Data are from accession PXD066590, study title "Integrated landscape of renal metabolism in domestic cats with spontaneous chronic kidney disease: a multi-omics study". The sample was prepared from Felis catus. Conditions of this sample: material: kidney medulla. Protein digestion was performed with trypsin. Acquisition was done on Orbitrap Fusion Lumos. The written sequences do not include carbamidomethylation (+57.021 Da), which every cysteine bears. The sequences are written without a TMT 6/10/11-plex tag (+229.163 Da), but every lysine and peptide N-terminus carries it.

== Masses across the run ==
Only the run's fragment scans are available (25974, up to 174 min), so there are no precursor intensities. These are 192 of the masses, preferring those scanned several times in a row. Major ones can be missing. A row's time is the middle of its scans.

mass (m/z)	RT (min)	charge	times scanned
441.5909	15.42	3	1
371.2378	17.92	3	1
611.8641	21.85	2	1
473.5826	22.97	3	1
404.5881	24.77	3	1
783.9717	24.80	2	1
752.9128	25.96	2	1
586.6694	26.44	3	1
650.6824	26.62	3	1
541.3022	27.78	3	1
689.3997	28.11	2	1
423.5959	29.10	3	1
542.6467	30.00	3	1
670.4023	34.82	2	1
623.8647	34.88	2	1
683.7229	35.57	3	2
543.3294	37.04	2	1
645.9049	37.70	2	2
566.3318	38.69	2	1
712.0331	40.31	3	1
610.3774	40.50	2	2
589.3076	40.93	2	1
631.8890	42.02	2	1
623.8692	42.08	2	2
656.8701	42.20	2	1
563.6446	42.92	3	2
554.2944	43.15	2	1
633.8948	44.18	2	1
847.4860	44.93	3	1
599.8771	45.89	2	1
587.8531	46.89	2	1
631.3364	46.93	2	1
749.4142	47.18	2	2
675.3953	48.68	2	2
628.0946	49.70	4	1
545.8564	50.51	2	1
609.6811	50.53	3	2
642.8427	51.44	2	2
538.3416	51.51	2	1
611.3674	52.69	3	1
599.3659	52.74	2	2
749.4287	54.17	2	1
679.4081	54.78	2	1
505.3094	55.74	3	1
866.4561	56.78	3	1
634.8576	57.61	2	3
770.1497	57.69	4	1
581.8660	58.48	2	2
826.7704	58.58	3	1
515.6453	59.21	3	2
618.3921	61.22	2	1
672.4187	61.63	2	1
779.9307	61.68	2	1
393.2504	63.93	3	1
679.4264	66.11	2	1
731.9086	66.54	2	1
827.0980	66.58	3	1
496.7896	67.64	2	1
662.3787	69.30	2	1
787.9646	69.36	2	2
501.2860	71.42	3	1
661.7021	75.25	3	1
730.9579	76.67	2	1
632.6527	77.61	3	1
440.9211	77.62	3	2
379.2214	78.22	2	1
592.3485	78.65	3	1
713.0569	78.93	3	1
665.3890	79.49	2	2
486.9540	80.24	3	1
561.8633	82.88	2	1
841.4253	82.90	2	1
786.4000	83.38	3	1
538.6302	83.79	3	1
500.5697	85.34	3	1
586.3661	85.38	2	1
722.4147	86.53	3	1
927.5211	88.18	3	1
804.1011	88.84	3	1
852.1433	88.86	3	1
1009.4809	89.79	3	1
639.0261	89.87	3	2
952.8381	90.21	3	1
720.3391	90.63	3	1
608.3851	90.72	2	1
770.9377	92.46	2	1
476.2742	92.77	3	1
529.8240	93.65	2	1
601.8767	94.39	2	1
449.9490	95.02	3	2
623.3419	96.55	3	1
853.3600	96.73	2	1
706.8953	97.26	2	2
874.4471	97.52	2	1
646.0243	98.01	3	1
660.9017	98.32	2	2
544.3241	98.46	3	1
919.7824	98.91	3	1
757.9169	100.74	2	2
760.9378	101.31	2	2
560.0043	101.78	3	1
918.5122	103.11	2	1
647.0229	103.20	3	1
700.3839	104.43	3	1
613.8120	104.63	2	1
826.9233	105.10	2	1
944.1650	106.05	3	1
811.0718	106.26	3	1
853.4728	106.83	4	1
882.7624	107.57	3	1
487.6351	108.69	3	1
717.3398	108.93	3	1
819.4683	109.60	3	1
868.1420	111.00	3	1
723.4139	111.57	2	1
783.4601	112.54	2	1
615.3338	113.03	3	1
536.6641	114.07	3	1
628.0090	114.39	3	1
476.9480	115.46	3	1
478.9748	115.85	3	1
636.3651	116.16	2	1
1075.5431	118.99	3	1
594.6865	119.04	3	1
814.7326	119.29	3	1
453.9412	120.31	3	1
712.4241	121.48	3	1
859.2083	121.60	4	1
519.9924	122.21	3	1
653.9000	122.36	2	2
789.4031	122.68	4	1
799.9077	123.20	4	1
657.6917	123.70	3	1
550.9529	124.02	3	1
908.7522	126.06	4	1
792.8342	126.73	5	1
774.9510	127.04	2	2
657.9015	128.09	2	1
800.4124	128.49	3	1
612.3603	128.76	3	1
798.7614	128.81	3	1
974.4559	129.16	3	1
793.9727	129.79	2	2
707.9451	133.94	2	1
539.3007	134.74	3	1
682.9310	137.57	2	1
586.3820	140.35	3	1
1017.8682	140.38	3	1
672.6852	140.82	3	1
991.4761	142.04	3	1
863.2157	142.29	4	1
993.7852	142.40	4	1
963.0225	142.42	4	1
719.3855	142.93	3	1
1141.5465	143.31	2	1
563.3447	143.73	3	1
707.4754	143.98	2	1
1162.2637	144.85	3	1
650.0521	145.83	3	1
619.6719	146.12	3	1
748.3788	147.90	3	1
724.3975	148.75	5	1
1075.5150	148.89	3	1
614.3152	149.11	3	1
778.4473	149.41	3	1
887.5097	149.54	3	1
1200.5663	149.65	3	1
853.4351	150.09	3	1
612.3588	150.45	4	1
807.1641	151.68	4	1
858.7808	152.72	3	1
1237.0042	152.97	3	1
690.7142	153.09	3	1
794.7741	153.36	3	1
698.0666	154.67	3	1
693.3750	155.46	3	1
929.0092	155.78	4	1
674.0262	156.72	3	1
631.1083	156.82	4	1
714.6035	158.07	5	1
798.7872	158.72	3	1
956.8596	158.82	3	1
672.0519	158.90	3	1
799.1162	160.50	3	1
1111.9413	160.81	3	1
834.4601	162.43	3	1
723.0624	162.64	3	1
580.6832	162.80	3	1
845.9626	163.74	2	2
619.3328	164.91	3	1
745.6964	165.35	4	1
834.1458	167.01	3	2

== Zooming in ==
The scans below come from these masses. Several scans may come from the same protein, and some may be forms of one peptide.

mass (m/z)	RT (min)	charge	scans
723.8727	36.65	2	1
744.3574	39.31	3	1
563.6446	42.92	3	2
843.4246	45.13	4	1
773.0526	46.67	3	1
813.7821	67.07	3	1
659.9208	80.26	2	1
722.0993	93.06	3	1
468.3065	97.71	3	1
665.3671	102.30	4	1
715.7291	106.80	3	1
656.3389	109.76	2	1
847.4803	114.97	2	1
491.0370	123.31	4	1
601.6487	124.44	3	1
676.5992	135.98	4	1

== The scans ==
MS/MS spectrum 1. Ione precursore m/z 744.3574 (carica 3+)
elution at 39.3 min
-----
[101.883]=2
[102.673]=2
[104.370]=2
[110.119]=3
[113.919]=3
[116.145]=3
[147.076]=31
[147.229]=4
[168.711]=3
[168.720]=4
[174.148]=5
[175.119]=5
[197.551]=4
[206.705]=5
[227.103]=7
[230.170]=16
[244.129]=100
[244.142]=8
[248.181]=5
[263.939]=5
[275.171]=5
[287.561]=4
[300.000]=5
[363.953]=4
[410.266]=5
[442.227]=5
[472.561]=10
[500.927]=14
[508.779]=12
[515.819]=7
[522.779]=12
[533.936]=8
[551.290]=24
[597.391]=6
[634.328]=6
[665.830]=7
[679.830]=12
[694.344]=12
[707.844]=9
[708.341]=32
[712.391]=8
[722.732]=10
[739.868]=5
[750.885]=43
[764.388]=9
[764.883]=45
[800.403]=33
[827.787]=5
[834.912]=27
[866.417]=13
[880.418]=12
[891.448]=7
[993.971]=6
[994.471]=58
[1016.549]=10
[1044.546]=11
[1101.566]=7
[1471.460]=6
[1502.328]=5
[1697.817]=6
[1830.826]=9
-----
Labelled peaks:
| m/z | ion |
|---|---|
| 147.076 | y1 +Q |
| 244.129 | y2 +P |
| 1044.546 | b4 |
| 522.779 | b4^2 |
| 1101.566 | b5 +G |
| 551.290 | b5^2 |
| 679.830 | b7^2 +PC |
| 708.341 | b8^2 +G |
| 764.883 | b9^2 +L |
| 800.403 | b10^2 +A |
| 880.418 | b11^2 +C |
| 994.471 | b13^2 +LD |
| 227.103 | y2-NH3 |
| 1016.549 | a4 |
| 230.170 | whole tag |
Peptide candidates:
* KCCHGPCGLACLDPQ [almost certain]

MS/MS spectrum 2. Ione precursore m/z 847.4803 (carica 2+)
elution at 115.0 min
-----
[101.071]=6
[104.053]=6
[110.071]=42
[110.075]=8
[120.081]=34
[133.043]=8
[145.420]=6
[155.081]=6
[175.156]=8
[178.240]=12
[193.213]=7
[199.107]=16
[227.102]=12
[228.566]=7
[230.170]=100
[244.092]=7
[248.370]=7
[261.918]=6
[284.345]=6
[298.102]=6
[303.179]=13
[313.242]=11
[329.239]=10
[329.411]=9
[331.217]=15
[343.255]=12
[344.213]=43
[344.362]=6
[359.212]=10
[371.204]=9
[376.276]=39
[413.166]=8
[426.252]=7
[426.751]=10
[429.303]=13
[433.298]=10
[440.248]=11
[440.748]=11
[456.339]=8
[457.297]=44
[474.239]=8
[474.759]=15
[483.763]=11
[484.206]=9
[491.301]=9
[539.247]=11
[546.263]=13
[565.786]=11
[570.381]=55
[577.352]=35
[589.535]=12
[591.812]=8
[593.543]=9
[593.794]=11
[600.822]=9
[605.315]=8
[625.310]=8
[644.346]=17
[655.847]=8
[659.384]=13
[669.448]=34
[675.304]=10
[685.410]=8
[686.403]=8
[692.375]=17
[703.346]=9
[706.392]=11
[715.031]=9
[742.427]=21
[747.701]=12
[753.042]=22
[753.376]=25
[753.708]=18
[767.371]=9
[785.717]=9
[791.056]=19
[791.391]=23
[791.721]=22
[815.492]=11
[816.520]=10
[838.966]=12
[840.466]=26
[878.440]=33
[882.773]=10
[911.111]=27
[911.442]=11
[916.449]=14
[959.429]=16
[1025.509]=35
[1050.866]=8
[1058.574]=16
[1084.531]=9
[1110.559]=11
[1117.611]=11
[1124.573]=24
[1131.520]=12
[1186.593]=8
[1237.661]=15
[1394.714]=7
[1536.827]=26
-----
Labelled peaks:
| m/z | ion |
|---|---|
| 376.276 | y1 +K |
| 433.298 | y2 +G |
| 577.352 | y4 +GS |
| 692.375 | y5 +D |
| 878.440 | y7 +GE |
| 1025.509 | y8 +F |
| 1124.573 | y9 +V |
| 1237.661 | y10 +L |
| 344.213 | b1 +N |
| 457.297 | b2 +I |
| 570.381 | b3 +L |
| 669.448 | b4 +V |
| 816.520 | b5 +F |
| 1117.611 | b8 +GED |
| 429.303 | a2 |
| 838.966 | precursor-NH3^2 |
| 120.081 | immonium F |
| 230.170 | whole tag |
Peptide candidates:
* NILVFGEDGSGK [almost certain]

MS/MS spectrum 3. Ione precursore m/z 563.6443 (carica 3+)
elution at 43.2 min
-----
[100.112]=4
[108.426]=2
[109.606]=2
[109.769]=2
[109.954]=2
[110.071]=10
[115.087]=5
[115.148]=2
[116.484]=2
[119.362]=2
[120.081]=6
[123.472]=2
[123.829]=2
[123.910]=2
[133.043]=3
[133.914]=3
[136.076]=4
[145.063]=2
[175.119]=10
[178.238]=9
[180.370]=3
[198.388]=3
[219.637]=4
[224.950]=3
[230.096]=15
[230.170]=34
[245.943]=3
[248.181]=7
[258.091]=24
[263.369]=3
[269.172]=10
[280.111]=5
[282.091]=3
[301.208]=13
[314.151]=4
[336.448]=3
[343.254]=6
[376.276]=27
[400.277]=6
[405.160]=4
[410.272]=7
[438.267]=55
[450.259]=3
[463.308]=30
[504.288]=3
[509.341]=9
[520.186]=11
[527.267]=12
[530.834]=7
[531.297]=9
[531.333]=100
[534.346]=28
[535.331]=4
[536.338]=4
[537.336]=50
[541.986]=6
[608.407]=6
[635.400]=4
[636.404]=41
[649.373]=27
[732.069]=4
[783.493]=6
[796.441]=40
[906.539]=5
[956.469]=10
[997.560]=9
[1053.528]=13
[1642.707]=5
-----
Labelled peaks:
| m/z | ion |
|---|---|
| 376.276 | y1 +K |
| 463.308 | y2 +S |
| 534.346 | y3 +A |
| 649.373 | y4 +D |
| 796.441 | y5 +F |
| 956.469 | y6 +C |
| 1053.528 | y7 +P |
| 527.267 | y7^2 |
| 301.208 | b1 +A |
| 438.267 | b2 +H |
| 219.637 | b2^2 |
| 537.336 | b3 +V |
| 269.172 | b3^2 |
| 636.404 | b4 +V |
| 410.272 | a2 |
| 509.341 | a3 |
| 608.407 | a4 |
| 230.096 | PC-CO internal |
| 258.091 | PC internal |
| 405.160 | PCF internal |
| 520.186 | PCFD internal |
| 110.071 | immonium H |
| 120.081 | immonium F |
| 133.043 | immonium C(cam) |
| 230.170 | whole tag |
Peptide candidates:
* AHVVPCFDASK [almost certain]

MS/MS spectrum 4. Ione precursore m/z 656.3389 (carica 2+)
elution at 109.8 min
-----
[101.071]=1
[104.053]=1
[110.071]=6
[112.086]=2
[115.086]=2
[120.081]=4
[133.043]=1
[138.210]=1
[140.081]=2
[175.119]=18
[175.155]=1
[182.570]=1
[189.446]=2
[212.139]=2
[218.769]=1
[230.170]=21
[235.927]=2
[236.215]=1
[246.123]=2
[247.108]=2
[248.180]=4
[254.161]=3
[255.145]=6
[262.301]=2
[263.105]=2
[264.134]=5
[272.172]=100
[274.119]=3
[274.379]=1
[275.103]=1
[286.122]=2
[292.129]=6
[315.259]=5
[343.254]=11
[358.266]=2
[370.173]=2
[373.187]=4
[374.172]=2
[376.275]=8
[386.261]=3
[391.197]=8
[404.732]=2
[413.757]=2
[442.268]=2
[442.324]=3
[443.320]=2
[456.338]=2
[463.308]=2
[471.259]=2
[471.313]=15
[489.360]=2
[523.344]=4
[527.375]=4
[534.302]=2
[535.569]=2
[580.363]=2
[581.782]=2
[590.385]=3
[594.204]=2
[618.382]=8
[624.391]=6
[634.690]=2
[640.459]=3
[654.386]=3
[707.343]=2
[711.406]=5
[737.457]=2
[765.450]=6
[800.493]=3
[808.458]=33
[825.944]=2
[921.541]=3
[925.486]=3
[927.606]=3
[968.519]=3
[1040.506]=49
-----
Labelled peaks:
| m/z | ion |
|---|---|
| 175.119 | y1 +R |
| 272.172 | y2 +P |
| 274.119 | y4^2 +CD |
| 343.254 | b1 +L |
| 471.313 | b2 +Q |
| 618.382 | b3 +F |
| 765.450 | b4 +F |
| 925.486 | b5 +C |
| 1040.506 | b6 +D |
| 254.161 | y2-H2O |
| 255.145 | y2-NH3 |
| 370.173 | y3-NH3 |
| 315.259 | a1 |
| 443.320 | a2 |
| 590.385 | a3 |
| 737.457 | a4 |
| 101.071 | immonium Q |
| 112.086 | immonium R-NH3 |
| 120.081 | immonium F |
| 133.043 | immonium C(cam) |
| 230.170 | whole tag |
Peptide candidates:
* LQFFCDPR [almost certain]

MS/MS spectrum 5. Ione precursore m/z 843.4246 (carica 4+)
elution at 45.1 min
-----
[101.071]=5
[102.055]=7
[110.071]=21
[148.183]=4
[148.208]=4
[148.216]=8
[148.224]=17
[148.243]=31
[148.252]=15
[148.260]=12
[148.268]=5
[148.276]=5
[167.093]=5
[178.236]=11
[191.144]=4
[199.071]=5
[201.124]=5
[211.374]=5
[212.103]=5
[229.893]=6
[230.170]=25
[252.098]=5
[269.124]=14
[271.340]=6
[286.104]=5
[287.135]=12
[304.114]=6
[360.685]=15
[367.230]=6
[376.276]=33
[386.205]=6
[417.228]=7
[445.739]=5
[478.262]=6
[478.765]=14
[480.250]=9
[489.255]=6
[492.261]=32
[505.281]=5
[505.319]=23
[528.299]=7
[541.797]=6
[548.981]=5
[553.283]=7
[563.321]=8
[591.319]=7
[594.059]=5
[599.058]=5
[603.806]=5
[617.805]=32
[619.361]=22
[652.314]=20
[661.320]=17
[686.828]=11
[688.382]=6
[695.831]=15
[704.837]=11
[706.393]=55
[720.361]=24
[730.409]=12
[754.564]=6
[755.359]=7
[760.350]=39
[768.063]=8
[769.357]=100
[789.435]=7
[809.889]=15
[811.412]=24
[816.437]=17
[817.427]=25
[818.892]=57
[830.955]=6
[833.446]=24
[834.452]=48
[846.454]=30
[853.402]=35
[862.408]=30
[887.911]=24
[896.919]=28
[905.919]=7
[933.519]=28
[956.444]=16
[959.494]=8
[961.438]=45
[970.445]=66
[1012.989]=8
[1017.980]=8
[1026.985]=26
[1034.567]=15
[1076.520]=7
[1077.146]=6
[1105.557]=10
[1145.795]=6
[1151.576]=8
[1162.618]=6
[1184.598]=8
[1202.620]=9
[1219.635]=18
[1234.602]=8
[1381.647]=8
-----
Labelled peaks:
| m/z | ion |
|---|---|
| 376.276 | y1 +K |
| 505.319 | y2 +E |
| 619.361 | y3 +N |
| 706.393 | y4 +S |
| 834.452 | y5 +Q |
| 933.519 | y6 +V |
| 1034.567 | y7 +T |
| 1162.618 | y8 +Q |
| 367.230 | b1 +H |
| 591.319 | b3 +SH |
| 720.361 | b4 +E |
| 360.685 | b4^2 |
| 833.446 | b5 +I |
| 417.228 | b5^2 |
| 445.739 | b6^2 +G |
| 489.255 | b7^2 +S |
| 1105.557 | b8 +Q |
| 553.283 | b8^2 |
| 1234.602 | b9 +E |
| 617.805 | b9^2 |
| 661.320 | b10^2 +S |
| 704.837 | b11^2 +S |
| 769.357 | b12^2 +E |
| 818.892 | b13^2 +V |
| 862.408 | b14^2 +S |
| 905.919 | b15^2 +S |
| 970.445 | b16^2 +E |
| 1026.985 | b17^2 +L |
| 1076.520 | b18^2 +V |
| 688.382 | y4-H2O |
| 816.437 | y5-H2O |
| 817.427 | y5-NH3 |
| 1202.620 | y9-NH3 |
| 959.494 | b7-H2O |
| 480.250 | b7-H2O^2 |
| 652.314 | b10-H2O^2 |
| 695.831 | b11-H2O^2 |
| 760.350 | b12-H2O^2 |
| 809.889 | b13-H2O^2 |
| 853.402 | b14-H2O^2 |
| 896.919 | b15-H2O^2 |
| 961.438 | b16-H2O^2 |
| 1017.980 | b17-H2O^2 |
| 563.321 | a3 |
| 201.124 | TV internal |
| 269.124 | GQT-H2O internal |
| 286.104 | ESS-H2O internal |
| 287.135 | GQT internal |
| 304.114 | ESS internal |
| 386.205 | IGSQ internal |
| 101.071 | immonium Q |
| 102.055 | immonium E |
| 110.071 | immonium H |
| 230.170 | whole tag |
Peptide candidates:
* HSHEIGSQESSEVSSELVGQTVQSNEK [almost certain]

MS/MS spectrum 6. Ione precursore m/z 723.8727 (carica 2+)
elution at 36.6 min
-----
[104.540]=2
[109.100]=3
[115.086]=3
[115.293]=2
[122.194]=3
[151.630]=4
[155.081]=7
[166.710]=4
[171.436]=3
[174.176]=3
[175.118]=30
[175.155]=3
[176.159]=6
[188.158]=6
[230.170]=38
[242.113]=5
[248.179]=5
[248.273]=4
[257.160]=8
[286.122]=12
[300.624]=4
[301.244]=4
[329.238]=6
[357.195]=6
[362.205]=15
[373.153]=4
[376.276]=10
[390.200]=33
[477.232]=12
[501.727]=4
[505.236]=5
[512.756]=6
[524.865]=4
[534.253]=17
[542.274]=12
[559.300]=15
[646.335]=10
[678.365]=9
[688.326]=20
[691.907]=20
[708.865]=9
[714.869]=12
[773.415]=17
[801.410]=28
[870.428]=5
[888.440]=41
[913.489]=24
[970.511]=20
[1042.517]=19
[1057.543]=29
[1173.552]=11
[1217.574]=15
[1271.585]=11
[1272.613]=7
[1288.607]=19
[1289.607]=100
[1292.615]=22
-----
Labelled peaks:
| m/z | ion |
|---|---|
| 175.118 | y1 +R |
| 559.300 | y5 |
| 646.335 | y6 +S |
| 913.489 | y9 +PGL |
| 970.511 | y10 +G |
| 1057.543 | y11 +S |
| 390.200 | b1 +C |
| 477.232 | b2 +S |
| 534.253 | b3 +G |
| 688.326 | b5 +PG |
| 801.410 | b6 +L |
| 888.440 | b7 +S |
| 1042.517 | b9 +PG |
| 1173.552 | b10 +M |
| 1272.613 | b11 +V |
| 257.160 | y2-NH3 |
| 542.274 | y5-NH3 |
| 870.428 | b7-H2O |
| 362.205 | a1 |
| 773.415 | a6 |
| 714.869 | precursor-H2O^2 |
| 155.081 | GP internal |
| 242.113 | SGP internal |
| 286.122 | PGM internal |
| 373.153 | SPGM internal |
| 230.170 | whole tag |
Peptide candidates:
* CSGPGLSPGMVR [almost certain]

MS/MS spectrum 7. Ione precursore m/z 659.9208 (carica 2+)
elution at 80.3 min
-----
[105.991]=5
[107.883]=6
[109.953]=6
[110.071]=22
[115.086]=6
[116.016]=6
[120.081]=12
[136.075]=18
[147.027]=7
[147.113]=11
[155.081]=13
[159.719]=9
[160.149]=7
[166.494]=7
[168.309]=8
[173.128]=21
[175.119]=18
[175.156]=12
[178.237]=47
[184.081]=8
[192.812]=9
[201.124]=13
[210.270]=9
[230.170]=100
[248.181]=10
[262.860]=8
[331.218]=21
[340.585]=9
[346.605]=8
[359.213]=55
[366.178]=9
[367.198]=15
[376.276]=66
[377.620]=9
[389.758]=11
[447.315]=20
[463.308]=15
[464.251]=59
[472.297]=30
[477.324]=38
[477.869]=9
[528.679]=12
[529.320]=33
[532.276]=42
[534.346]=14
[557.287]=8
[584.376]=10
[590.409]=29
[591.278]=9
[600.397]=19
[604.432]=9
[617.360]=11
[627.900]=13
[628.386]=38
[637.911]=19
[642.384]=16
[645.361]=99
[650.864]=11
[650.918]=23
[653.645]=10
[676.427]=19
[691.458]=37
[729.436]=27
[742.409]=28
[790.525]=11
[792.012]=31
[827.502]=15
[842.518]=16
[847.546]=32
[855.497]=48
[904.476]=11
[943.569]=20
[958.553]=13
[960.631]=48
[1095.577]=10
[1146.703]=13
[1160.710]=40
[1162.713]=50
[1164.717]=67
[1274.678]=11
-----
Labelled peaks:
| m/z | ion |
|---|---|
| 376.276 | y1 +K |
| 477.324 | y2 +T |
| 590.409 | y3 +L |
| 691.458 | y4 +T |
| 790.525 | y5 +V |
| 847.546 | y6 +G |
| 960.631 | y7 +L |
| 359.213 | b1 +E |
| 472.297 | b2 +L |
| 529.320 | b3 +G |
| 628.386 | b4 +V |
| 729.436 | b5 +T |
| 842.518 | b6 +L |
| 943.569 | b7 +T |
| 331.218 | a1 |
| 600.397 | a4 |
| 650.918 | precursor-H2O^2 |
| 230.170 | whole tag |
Peptide candidates:
* ELGVTLTK [almost certain]

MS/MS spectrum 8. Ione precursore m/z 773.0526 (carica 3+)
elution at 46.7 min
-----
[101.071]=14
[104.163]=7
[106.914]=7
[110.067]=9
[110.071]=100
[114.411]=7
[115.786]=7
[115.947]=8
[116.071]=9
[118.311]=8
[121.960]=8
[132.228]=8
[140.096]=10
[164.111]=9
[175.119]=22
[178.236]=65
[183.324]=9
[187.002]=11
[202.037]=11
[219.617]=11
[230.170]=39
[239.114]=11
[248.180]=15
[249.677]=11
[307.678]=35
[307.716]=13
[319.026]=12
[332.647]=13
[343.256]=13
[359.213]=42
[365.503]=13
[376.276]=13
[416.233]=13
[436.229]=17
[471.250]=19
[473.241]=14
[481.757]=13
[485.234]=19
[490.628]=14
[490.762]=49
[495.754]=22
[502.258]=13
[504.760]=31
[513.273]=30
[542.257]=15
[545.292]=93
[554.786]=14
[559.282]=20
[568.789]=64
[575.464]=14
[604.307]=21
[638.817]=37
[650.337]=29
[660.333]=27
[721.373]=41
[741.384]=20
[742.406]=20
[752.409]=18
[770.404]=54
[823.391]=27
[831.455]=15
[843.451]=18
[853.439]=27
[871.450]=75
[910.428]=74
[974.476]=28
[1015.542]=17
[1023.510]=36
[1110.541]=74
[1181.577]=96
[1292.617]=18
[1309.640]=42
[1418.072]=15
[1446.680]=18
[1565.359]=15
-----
Labelled peaks:
| m/z | ion |
|---|---|
| 175.119 | y1 +R |
| 502.258 | y4 +PTE |
| 559.282 | y5 +G |
| 660.333 | y6 +T |
| 823.391 | y7 +Y |
| 910.428 | y8 +S |
| 1023.510 | y9 +I |
| 1110.541 | y10 +S |
| 1181.577 | y11 +A |
| 1309.640 | y12 +Q |
| 359.213 | b1 +E |
| 545.292 | b2 +W |
| 770.404 | b4 +PQ |
| 871.450 | b5 +T |
| 504.760 | b6^2 +H |
| 568.789 | b7^2 +Q |
| 604.307 | b8^2 +A |
| 485.234 | y4-NH3 |
| 542.257 | y5-NH3 |
| 1292.617 | y12-NH3 |
| 853.439 | b5-H2O |
| 495.754 | b6-H2O^2 |
| 638.817 | b9-H2O^2 |
| 742.406 | a4 |
| 843.451 | a5 |
| 239.114 | TH internal |
| 101.071 | immonium Q |
| 110.071 | immonium H |
| 230.170 | whole tag |
Peptide candidates:
* EWPQTHQASISYTGPTER [almost certain]

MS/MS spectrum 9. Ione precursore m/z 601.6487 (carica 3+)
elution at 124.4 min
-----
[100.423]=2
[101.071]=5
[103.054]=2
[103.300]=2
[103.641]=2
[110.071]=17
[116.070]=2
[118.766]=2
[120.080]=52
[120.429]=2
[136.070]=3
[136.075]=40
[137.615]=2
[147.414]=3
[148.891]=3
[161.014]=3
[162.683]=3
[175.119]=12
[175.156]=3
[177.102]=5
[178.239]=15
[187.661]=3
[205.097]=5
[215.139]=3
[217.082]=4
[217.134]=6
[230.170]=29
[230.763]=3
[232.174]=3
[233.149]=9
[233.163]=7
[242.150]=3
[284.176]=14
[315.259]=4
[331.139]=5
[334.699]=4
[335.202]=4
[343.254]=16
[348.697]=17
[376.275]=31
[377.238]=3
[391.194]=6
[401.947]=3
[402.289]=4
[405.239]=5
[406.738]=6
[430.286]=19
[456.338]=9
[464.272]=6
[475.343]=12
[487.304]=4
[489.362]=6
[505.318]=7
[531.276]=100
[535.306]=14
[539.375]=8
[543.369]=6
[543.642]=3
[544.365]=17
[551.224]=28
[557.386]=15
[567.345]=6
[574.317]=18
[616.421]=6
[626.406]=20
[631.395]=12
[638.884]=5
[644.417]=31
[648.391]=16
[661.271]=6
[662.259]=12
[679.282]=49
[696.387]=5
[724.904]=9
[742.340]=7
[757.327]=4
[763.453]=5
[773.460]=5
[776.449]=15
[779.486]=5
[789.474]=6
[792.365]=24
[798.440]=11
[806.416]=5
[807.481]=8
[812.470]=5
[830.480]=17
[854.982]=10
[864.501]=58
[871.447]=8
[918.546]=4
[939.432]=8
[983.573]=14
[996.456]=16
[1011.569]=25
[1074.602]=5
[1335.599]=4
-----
Labelled peaks:
| m/z | ion |
|---|---|
| 175.119 | y1 +R |
| 391.194 | y3 +SE |
| 551.224 | y4 +C |
| 679.282 | y5 +Q |
| 792.365 | y6 +I |
| 939.432 | y7 +F |
| 996.456 | y8 +G |
| 343.254 | b1 +L |
| 456.338 | b2 +L |
| 557.386 | b3 +T |
| 644.417 | b4 +S |
| 807.481 | b5 +Y |
| 864.501 | b6 +G |
| 1011.569 | b7 +F |
| 661.271 | y5-H2O |
| 662.259 | y5-NH3 |
| 331.139 | y5-H2O^2 |
| 539.375 | b3-H2O |
| 626.406 | b4-H2O |
| 789.474 | b5-H2O |
| 315.259 | a1 |
| 616.421 | a4 |
| 779.486 | a5 |
| 983.573 | a7 |
| 177.102 | GF-CO internal |
| 205.097 | GF internal |
| 215.139 | LT internal |
| 217.082 | SE internal |
| 242.150 | IQ internal |
| 101.071 | immonium Q |
| 120.080 | immonium F |
| 136.075 | immonium Y |
| 230.170 | whole tag |
Peptide candidates:
* LLTSYGFIQCSER [almost certain]

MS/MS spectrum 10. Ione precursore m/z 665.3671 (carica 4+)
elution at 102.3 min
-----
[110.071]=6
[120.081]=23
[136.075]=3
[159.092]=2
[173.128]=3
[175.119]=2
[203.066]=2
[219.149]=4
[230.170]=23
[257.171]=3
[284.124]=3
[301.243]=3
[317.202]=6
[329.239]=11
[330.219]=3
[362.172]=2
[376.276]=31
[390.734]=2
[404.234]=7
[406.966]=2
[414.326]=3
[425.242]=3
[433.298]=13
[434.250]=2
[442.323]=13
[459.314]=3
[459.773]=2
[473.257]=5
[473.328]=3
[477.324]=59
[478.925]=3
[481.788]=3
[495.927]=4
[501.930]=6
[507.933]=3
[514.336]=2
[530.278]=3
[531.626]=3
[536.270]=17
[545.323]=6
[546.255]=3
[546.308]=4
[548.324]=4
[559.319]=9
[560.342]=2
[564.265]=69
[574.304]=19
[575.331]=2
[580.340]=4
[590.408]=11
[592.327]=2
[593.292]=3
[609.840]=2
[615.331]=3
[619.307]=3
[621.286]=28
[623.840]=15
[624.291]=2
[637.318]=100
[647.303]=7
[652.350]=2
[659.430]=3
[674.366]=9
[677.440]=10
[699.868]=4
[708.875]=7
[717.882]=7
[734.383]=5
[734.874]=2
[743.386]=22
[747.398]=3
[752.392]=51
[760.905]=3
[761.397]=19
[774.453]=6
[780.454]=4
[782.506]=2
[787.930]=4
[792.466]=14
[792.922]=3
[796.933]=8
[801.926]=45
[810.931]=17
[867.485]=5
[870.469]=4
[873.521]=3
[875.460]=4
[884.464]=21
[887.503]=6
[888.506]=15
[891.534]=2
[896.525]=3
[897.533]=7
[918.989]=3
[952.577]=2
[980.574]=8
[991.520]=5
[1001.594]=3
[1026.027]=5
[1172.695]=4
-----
Labelled peaks:
| m/z | ion |
|---|---|
| 376.276 | y1 +K |
| 477.324 | y2 +T |
| 590.408 | y3 +L |
| 677.440 | y4 +S |
| 792.466 | y5 +D |
| 891.534 | y6 +V |
| 442.323 | b2 +LV |
| 780.454 | b5 +SNH |
| 390.734 | b5^2 |
| 867.485 | b6 +S |
| 434.250 | b6^2 |
| 980.574 | b7 +L |
| 559.319 | b8^2 +H |
| 623.840 | b9^2 +E |
| 674.366 | b10^2 +T |
| 717.882 | b11^2 +S |
| 478.925 | b11^3 |
| 761.397 | b12^2 +S |
| 507.933 | b12^3 |
| 810.931 | b13^2 +V |
| 884.464 | b14^2 +F |
| 991.520 | b16^2 +VD |
| 459.314 | y2-H2O |
| 659.430 | y4-H2O |
| 330.219 | y4-H2O^2 |
| 774.453 | y5-H2O |
| 873.521 | y6-H2O |
| 425.242 | b6-H2O^2 |
| 481.788 | b7-H2O^2 |
| 615.331 | b9-NH3^2 |
| 708.875 | b11-H2O^2 |
| 752.392 | b12-H2O^2 |
| 801.926 | b13-H2O^2 |
| 875.460 | b14-H2O^2 |
| 1026.027 | b17-H2O^2 |
| 414.326 | a2 |
| 952.577 | a7 |
| 203.066 | DS internal |
| 362.172 | FVD internal |
| 110.071 | immonium H |
| 120.081 | immonium F |
| 230.170 | whole tag |
Peptide candidates:
* LVSNHSLHETSSVFVDSLTK [almost certain]

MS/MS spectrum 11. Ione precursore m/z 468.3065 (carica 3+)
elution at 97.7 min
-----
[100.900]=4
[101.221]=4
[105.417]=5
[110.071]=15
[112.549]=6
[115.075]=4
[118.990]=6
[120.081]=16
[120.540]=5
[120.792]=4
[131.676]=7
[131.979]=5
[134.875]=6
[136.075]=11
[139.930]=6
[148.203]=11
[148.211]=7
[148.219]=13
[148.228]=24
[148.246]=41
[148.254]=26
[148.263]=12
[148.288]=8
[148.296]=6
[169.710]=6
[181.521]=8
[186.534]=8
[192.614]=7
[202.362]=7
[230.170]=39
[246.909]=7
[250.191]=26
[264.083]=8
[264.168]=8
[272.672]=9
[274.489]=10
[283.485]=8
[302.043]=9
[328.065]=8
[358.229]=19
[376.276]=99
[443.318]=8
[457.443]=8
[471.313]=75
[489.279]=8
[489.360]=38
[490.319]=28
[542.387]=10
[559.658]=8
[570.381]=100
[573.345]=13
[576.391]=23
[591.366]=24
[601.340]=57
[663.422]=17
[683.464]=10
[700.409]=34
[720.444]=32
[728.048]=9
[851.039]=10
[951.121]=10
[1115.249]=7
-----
Labelled peaks:
| m/z | ion |
|---|---|
| 376.276 | y1 +K |
| 489.360 | y2 +L |
| 576.391 | y3 +S |
| 663.422 | y4 +S |
| 720.444 | y5 +G |
| 358.229 | b2 +GA |
| 471.313 | b3 +L |
| 570.381 | b4 +V |
| 683.464 | b5 +L |
| 443.318 | a3 |
| 542.387 | a4 |
| 230.170 | whole tag |
Peptide candidates:
* GALVLGSSLK [almost certain]

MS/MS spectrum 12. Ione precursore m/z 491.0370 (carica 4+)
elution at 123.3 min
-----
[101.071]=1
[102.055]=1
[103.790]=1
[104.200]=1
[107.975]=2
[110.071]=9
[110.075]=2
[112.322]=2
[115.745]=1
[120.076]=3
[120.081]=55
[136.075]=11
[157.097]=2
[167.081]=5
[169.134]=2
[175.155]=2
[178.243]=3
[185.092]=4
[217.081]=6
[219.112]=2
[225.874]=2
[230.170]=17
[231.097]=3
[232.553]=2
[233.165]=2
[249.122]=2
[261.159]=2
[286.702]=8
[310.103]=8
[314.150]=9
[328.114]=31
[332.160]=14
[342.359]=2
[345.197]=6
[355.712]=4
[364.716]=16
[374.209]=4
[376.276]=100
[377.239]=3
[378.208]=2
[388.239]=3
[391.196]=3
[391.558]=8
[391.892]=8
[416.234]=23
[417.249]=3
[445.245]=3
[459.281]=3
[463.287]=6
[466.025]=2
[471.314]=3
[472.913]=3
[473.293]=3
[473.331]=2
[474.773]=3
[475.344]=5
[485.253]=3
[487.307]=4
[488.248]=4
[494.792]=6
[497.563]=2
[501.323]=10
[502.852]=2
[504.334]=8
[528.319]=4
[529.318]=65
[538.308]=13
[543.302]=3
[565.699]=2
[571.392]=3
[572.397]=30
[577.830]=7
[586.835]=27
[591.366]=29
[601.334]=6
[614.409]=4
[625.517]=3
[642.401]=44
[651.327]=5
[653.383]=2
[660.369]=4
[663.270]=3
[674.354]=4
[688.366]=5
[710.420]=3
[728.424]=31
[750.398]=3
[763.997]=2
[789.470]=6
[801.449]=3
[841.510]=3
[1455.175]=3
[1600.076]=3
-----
Labelled peaks:
| m/z | ion |
|---|---|
| 376.276 | y1 +K |
| 504.334 | y2 +Q |
| 591.366 | y3 +S |
| 728.424 | y4 +H |
| 364.716 | y4^2 |
| 841.510 | y5 +I |
| 494.792 | y6^2 +F |
| 538.308 | y7^2 +S |
| 586.835 | y8^2 +P |
| 391.558 | y8^3 |
| 660.369 | y9^2 +F |
| 345.197 | b1 +D |
| 416.234 | b2 +A |
| 529.318 | b3 +L |
| 642.401 | b4 +L |
| 789.470 | b5 +F |
| 487.307 | y2-NH3 |
| 710.420 | y4-H2O |
| 355.712 | y4-H2O^2 |
| 577.830 | y8-H2O^2 |
| 388.239 | a2 |
| 501.323 | a3 |
| 614.409 | a4 |
| 157.097 | PS-CO internal |
| 167.081 | PS-H2O internal |
| 185.092 | PS internal |
| 233.165 | LF-CO internal |
| 261.159 | LF internal |
| 314.150 | FPS-H2O internal |
| 332.160 | FPS internal |
| 445.245 | LFPS internal |
| 485.253 | SFIH internal |
| 101.071 | immonium Q |
| 110.071 | immonium H |
| 120.081 | immonium F |
| 230.170 | whole tag |
| 391.892 | y8^3 isotope |
Peptide candidates:
* DALLFPSFIHSQK [about even]
* DAILFPSFIHSQK [about even]

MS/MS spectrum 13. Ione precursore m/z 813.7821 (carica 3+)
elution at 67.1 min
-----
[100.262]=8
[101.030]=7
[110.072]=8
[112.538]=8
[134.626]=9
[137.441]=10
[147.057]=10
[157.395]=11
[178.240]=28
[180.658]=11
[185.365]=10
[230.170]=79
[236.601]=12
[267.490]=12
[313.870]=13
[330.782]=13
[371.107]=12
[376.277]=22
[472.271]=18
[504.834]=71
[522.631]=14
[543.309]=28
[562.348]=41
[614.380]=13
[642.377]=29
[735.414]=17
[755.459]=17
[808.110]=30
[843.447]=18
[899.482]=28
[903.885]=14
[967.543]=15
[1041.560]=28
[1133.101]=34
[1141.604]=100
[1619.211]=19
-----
Labelled peaks:
| m/z | ion |
|---|---|
| 376.277 | y1 +K |
| 504.834 | y4^2 +FKQ |
| 562.348 | y5^2 +D |
| 899.482 | y11^2 |
| 1041.560 | y14^2 +NAV |
| 472.271 | b2 +QN |
| 543.309 | b3 +A |
| 642.377 | b4 +V |
| 755.459 | b5 +L |
| 614.380 | a4 |
| 808.110 | precursor-NH3^3 |
| 230.170 | whole tag |
Peptide candidates:
* QNAVLSEETDDFKQK [almost certain]

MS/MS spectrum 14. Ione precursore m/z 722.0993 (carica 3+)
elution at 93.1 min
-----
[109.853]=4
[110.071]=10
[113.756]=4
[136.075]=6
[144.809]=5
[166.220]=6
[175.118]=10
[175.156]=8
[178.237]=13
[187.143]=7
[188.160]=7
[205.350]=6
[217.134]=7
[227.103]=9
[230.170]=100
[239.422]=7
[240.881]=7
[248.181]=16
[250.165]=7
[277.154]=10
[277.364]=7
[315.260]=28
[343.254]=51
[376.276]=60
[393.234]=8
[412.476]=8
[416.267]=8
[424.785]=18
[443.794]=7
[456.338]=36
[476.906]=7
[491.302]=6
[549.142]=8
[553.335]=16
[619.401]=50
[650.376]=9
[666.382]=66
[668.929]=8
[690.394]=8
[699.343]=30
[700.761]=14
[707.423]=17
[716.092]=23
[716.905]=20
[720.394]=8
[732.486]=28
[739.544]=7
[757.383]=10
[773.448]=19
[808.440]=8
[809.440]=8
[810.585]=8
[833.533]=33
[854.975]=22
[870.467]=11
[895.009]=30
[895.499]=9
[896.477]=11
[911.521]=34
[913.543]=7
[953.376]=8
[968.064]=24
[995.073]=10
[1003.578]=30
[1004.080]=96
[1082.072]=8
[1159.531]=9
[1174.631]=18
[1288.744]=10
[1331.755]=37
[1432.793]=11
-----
Labelled peaks:
| m/z | ion |
|---|---|
| 376.276 | y1 +K |
| 491.302 | y2 +D |
| 424.785 | y3^2 +K |
| 553.335 | y5^2 +QE |
| 1331.755 | y7 +PE |
| 666.382 | y7^2 |
| 1432.793 | y8 +T |
| 716.905 | y8^2 |
| 773.448 | y9^2 +L |
| 854.975 | y10^2 +Y |
| 911.521 | y11^2 +L |
| 343.254 | b1 +I |
| 456.338 | b2 +L |
| 619.401 | b3 +Y |
| 732.486 | b4 +L |
| 833.533 | b5 +T |
| 895.009 | b11^2 |
| 416.267 | y3-NH3^2 |
| 315.260 | a1 |
| 716.092 | precursor-H2O^3 |
| 227.103 | PE internal |
| 277.154 | LY internal |
| 136.075 | immonium Y |
| 230.170 | whole tag |
Peptide candidates:
* ILYLTPEQEKDK [almost certain]

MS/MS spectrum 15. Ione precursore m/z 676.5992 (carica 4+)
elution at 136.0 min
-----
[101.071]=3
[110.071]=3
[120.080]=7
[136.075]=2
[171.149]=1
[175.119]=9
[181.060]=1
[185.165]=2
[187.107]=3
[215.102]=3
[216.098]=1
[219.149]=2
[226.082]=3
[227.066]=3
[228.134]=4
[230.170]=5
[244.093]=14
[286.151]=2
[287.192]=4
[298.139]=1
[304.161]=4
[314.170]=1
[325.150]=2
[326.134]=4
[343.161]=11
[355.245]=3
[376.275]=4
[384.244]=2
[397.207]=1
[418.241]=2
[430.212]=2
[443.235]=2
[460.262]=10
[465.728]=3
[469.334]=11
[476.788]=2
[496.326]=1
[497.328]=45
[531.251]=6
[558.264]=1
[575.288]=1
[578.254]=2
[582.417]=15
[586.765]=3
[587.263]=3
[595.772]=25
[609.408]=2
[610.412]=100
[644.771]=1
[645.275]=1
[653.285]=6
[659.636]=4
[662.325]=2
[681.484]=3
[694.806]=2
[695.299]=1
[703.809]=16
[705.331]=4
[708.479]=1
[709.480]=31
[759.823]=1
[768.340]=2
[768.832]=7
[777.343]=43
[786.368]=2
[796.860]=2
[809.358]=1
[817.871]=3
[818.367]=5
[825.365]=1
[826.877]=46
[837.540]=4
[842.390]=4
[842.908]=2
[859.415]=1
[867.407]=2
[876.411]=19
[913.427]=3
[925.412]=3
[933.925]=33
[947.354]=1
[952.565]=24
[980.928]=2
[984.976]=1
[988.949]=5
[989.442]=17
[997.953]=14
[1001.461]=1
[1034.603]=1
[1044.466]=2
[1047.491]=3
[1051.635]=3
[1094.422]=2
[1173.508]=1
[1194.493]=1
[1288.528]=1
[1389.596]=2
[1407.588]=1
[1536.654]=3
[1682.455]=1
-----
Labelled peaks:
| m/z | ion |
|---|---|
| 175.119 | y1 +R |
| 304.161 | y2 +E |
| 460.262 | y3 +R |
| 575.288 | y4 +D |
| 859.415 | y6 +HF |
| 430.212 | y6^2 |
| 465.728 | y7^2 +A |
| 531.251 | y8^2 +M |
| 595.772 | y9^2 +E |
| 653.285 | y10^2 +D |
| 703.809 | y11^2 +T |
| 777.343 | y12^2 +F |
| 826.877 | y13^2 +V |
| 876.411 | y14^2 +V |
| 933.925 | y15^2 +D |
| 997.953 | y16^2 +Q |
| 1047.491 | y17^2 +V |
| 287.192 | b1 +G |
| 384.244 | b2 +P |
| 497.328 | b3 +L |
| 610.412 | b4 +L |
| 709.480 | b5 +V |
| 837.540 | b6 +Q |
| 952.565 | b7 +D |
| 1051.635 | b8 +V |
| 286.151 | y2-H2O |
| 443.235 | y3-NH3 |
| 558.264 | y4-NH3 |
| 705.331 | y5-NH3 |
| 842.390 | y6-NH3 |
| 913.427 | y7-NH3 |
| 1044.466 | y8-NH3 |
| 1173.508 | y9-NH3 |
| 586.765 | y9-H2O^2 |
| 587.263 | y9-NH3^2 |
| 1288.528 | y10-NH3 |
| 644.771 | y10-NH3^2 |
| 1389.596 | y11-NH3 |
| 694.806 | y11-H2O^2 |
| 695.299 | y11-NH3^2 |
| 1536.654 | y12-NH3 |
| 768.340 | y12-H2O^2 |
| 768.832 | y12-NH3^2 |
| 817.871 | y13-H2O^2 |
| 818.367 | y13-NH3^2 |
| 867.407 | y14-H2O^2 |
| 925.412 | y15-NH3^2 |
| 988.949 | y16-H2O^2 |
| 989.442 | y16-NH3^2 |
| 1034.603 | b8-NH3 |
| 469.334 | a3 |
| 582.417 | a4 |
| 681.484 | a5 |
| 187.107 | DV-CO internal |
| 215.102 | DV internal |
| 216.098 | QD-CO internal |
| 228.134 | VQ internal |
| 244.093 | QD internal |
| 314.170 | DVV internal |
| 343.161 | VQD internal |
| 101.071 | immonium Q |
| 110.071 | immonium H |
| 120.080 | immonium F |
| 230.170 | whole tag |
| 645.275 | y10-NH3^2 isotope |
Peptide candidates:
* GPLLVQDVVFTDEMAHFDRER [almost certain]

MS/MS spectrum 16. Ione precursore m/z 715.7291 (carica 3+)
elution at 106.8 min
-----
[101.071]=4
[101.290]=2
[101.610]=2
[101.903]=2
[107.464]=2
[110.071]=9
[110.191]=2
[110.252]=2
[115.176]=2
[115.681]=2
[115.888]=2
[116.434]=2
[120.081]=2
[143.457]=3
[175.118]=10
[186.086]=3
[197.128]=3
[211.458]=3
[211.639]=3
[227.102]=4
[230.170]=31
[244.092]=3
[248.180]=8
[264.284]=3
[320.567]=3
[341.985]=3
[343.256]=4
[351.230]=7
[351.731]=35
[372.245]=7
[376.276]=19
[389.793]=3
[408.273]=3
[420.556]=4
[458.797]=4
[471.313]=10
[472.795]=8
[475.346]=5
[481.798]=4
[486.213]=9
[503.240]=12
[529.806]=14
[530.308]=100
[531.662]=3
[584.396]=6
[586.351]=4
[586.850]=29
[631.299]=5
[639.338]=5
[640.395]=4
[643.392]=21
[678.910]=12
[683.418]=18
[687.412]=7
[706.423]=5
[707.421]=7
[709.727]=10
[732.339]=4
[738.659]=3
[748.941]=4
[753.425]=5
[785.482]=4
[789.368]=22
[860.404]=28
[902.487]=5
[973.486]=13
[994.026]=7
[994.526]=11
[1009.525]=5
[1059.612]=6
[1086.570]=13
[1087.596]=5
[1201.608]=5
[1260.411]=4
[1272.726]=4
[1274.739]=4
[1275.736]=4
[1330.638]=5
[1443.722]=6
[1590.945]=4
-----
Labelled peaks:
| m/z | ion |
|---|---|
| 175.118 | y1 +R |
| 503.240 | y4 +PAC |
| 631.299 | y5 +Q |
| 732.339 | y6 +T |
| 789.368 | y7 +G |
| 860.404 | y8 +A |
| 973.486 | y9 +L |
| 1086.570 | y10 +I |
| 1201.608 | y11 +D |
| 1330.638 | y12 +E |
| 1443.722 | y13 +I |
| 351.731 | b2^2 +KD |
| 408.273 | b3^2 +I |
| 472.795 | b4^2 +E |
| 1059.612 | b5 +D |
| 530.308 | b5^2 |
| 586.850 | b6^2 +I |
| 643.392 | b7^2 +L |
| 678.910 | b8^2 +A |
| 707.421 | b9^2 +G |
| 486.213 | y4-NH3 |
| 748.941 | b10-H2O^2 |
| 709.727 | precursor-H2O^3 |
| 101.071 | immonium Q |
| 230.170 | whole tag |
Peptide candidates:
* KDIEDILAGTQPACR [almost certain]

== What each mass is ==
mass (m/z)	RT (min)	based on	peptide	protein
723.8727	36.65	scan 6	CSGPGLSPGMVR	FLNA
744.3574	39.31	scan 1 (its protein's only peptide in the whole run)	KCCHGPCGLACLDPQ	PI3 (rests on one peptide)
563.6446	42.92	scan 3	AHVVPCFDASK	FLNA
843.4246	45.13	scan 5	HSHEIGSQESSEVSSELVGQTVQSNEK	SPP1
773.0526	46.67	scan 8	EWPQTHQASISYTGPTER	AGK
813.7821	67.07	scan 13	QNAVLSEETDDFKQK	SPP1
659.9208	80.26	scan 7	ELGVTLTK	GYG1
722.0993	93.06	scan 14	ILYLTPEQEKDK	ETF1
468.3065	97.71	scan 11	GALVLGSSLK	GYG1
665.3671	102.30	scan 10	LVSNHSLHETSSVFVDSLTK	FLNA
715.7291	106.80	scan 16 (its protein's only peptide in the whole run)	KDIEDILAGTQPACR	MICU2 (rests on one peptide)
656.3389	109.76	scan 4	LQFFCDPR	AGK
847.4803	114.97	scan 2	NILVFGEDGSGK	DYNC1LI2
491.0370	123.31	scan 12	DALLFPSFIHSQK (I or L uncertain)	CAT
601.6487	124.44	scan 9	LLTSYGFIQCSER	CSDE1
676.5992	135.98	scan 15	GPLLVQDVVFTDEMAHFDRER	CAT

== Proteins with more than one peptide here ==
- Scans 3, 6 and 10: 3 peptides of Calponin-homology (CH) domain-containing protein (FLNA, A0ABI7VSR4). These scans cover residues 1152-1162, 1453-1464 and 2521-2540 of its 2647 residues.
- Scans 4 and 8: 2 peptides of Acylglycerol kinase, mitochondrial (AGK, A0ABI7YVQ5). These scans cover residues 243-260 and 403-410 of its 421 residues.
- Scans 5 and 13: 2 peptides of Secreted phosphoprotein 1 (SPP1, A0ABI7YLQ3). These scans cover residues 58-72 and 242-268 of its 299 residues.
- Scans 7 and 11: 2 peptides of glycogenin glucosyltransferase (GYG1, A0ABI7YEY8). These scans cover residues 54-63 and 115-122 of its 369 residues.
- Scans 12 and 15: 2 peptides of Catalase (CAT, A0ABI7Z787). These scans cover residues 98-118 and 207-219 of its 577 residues.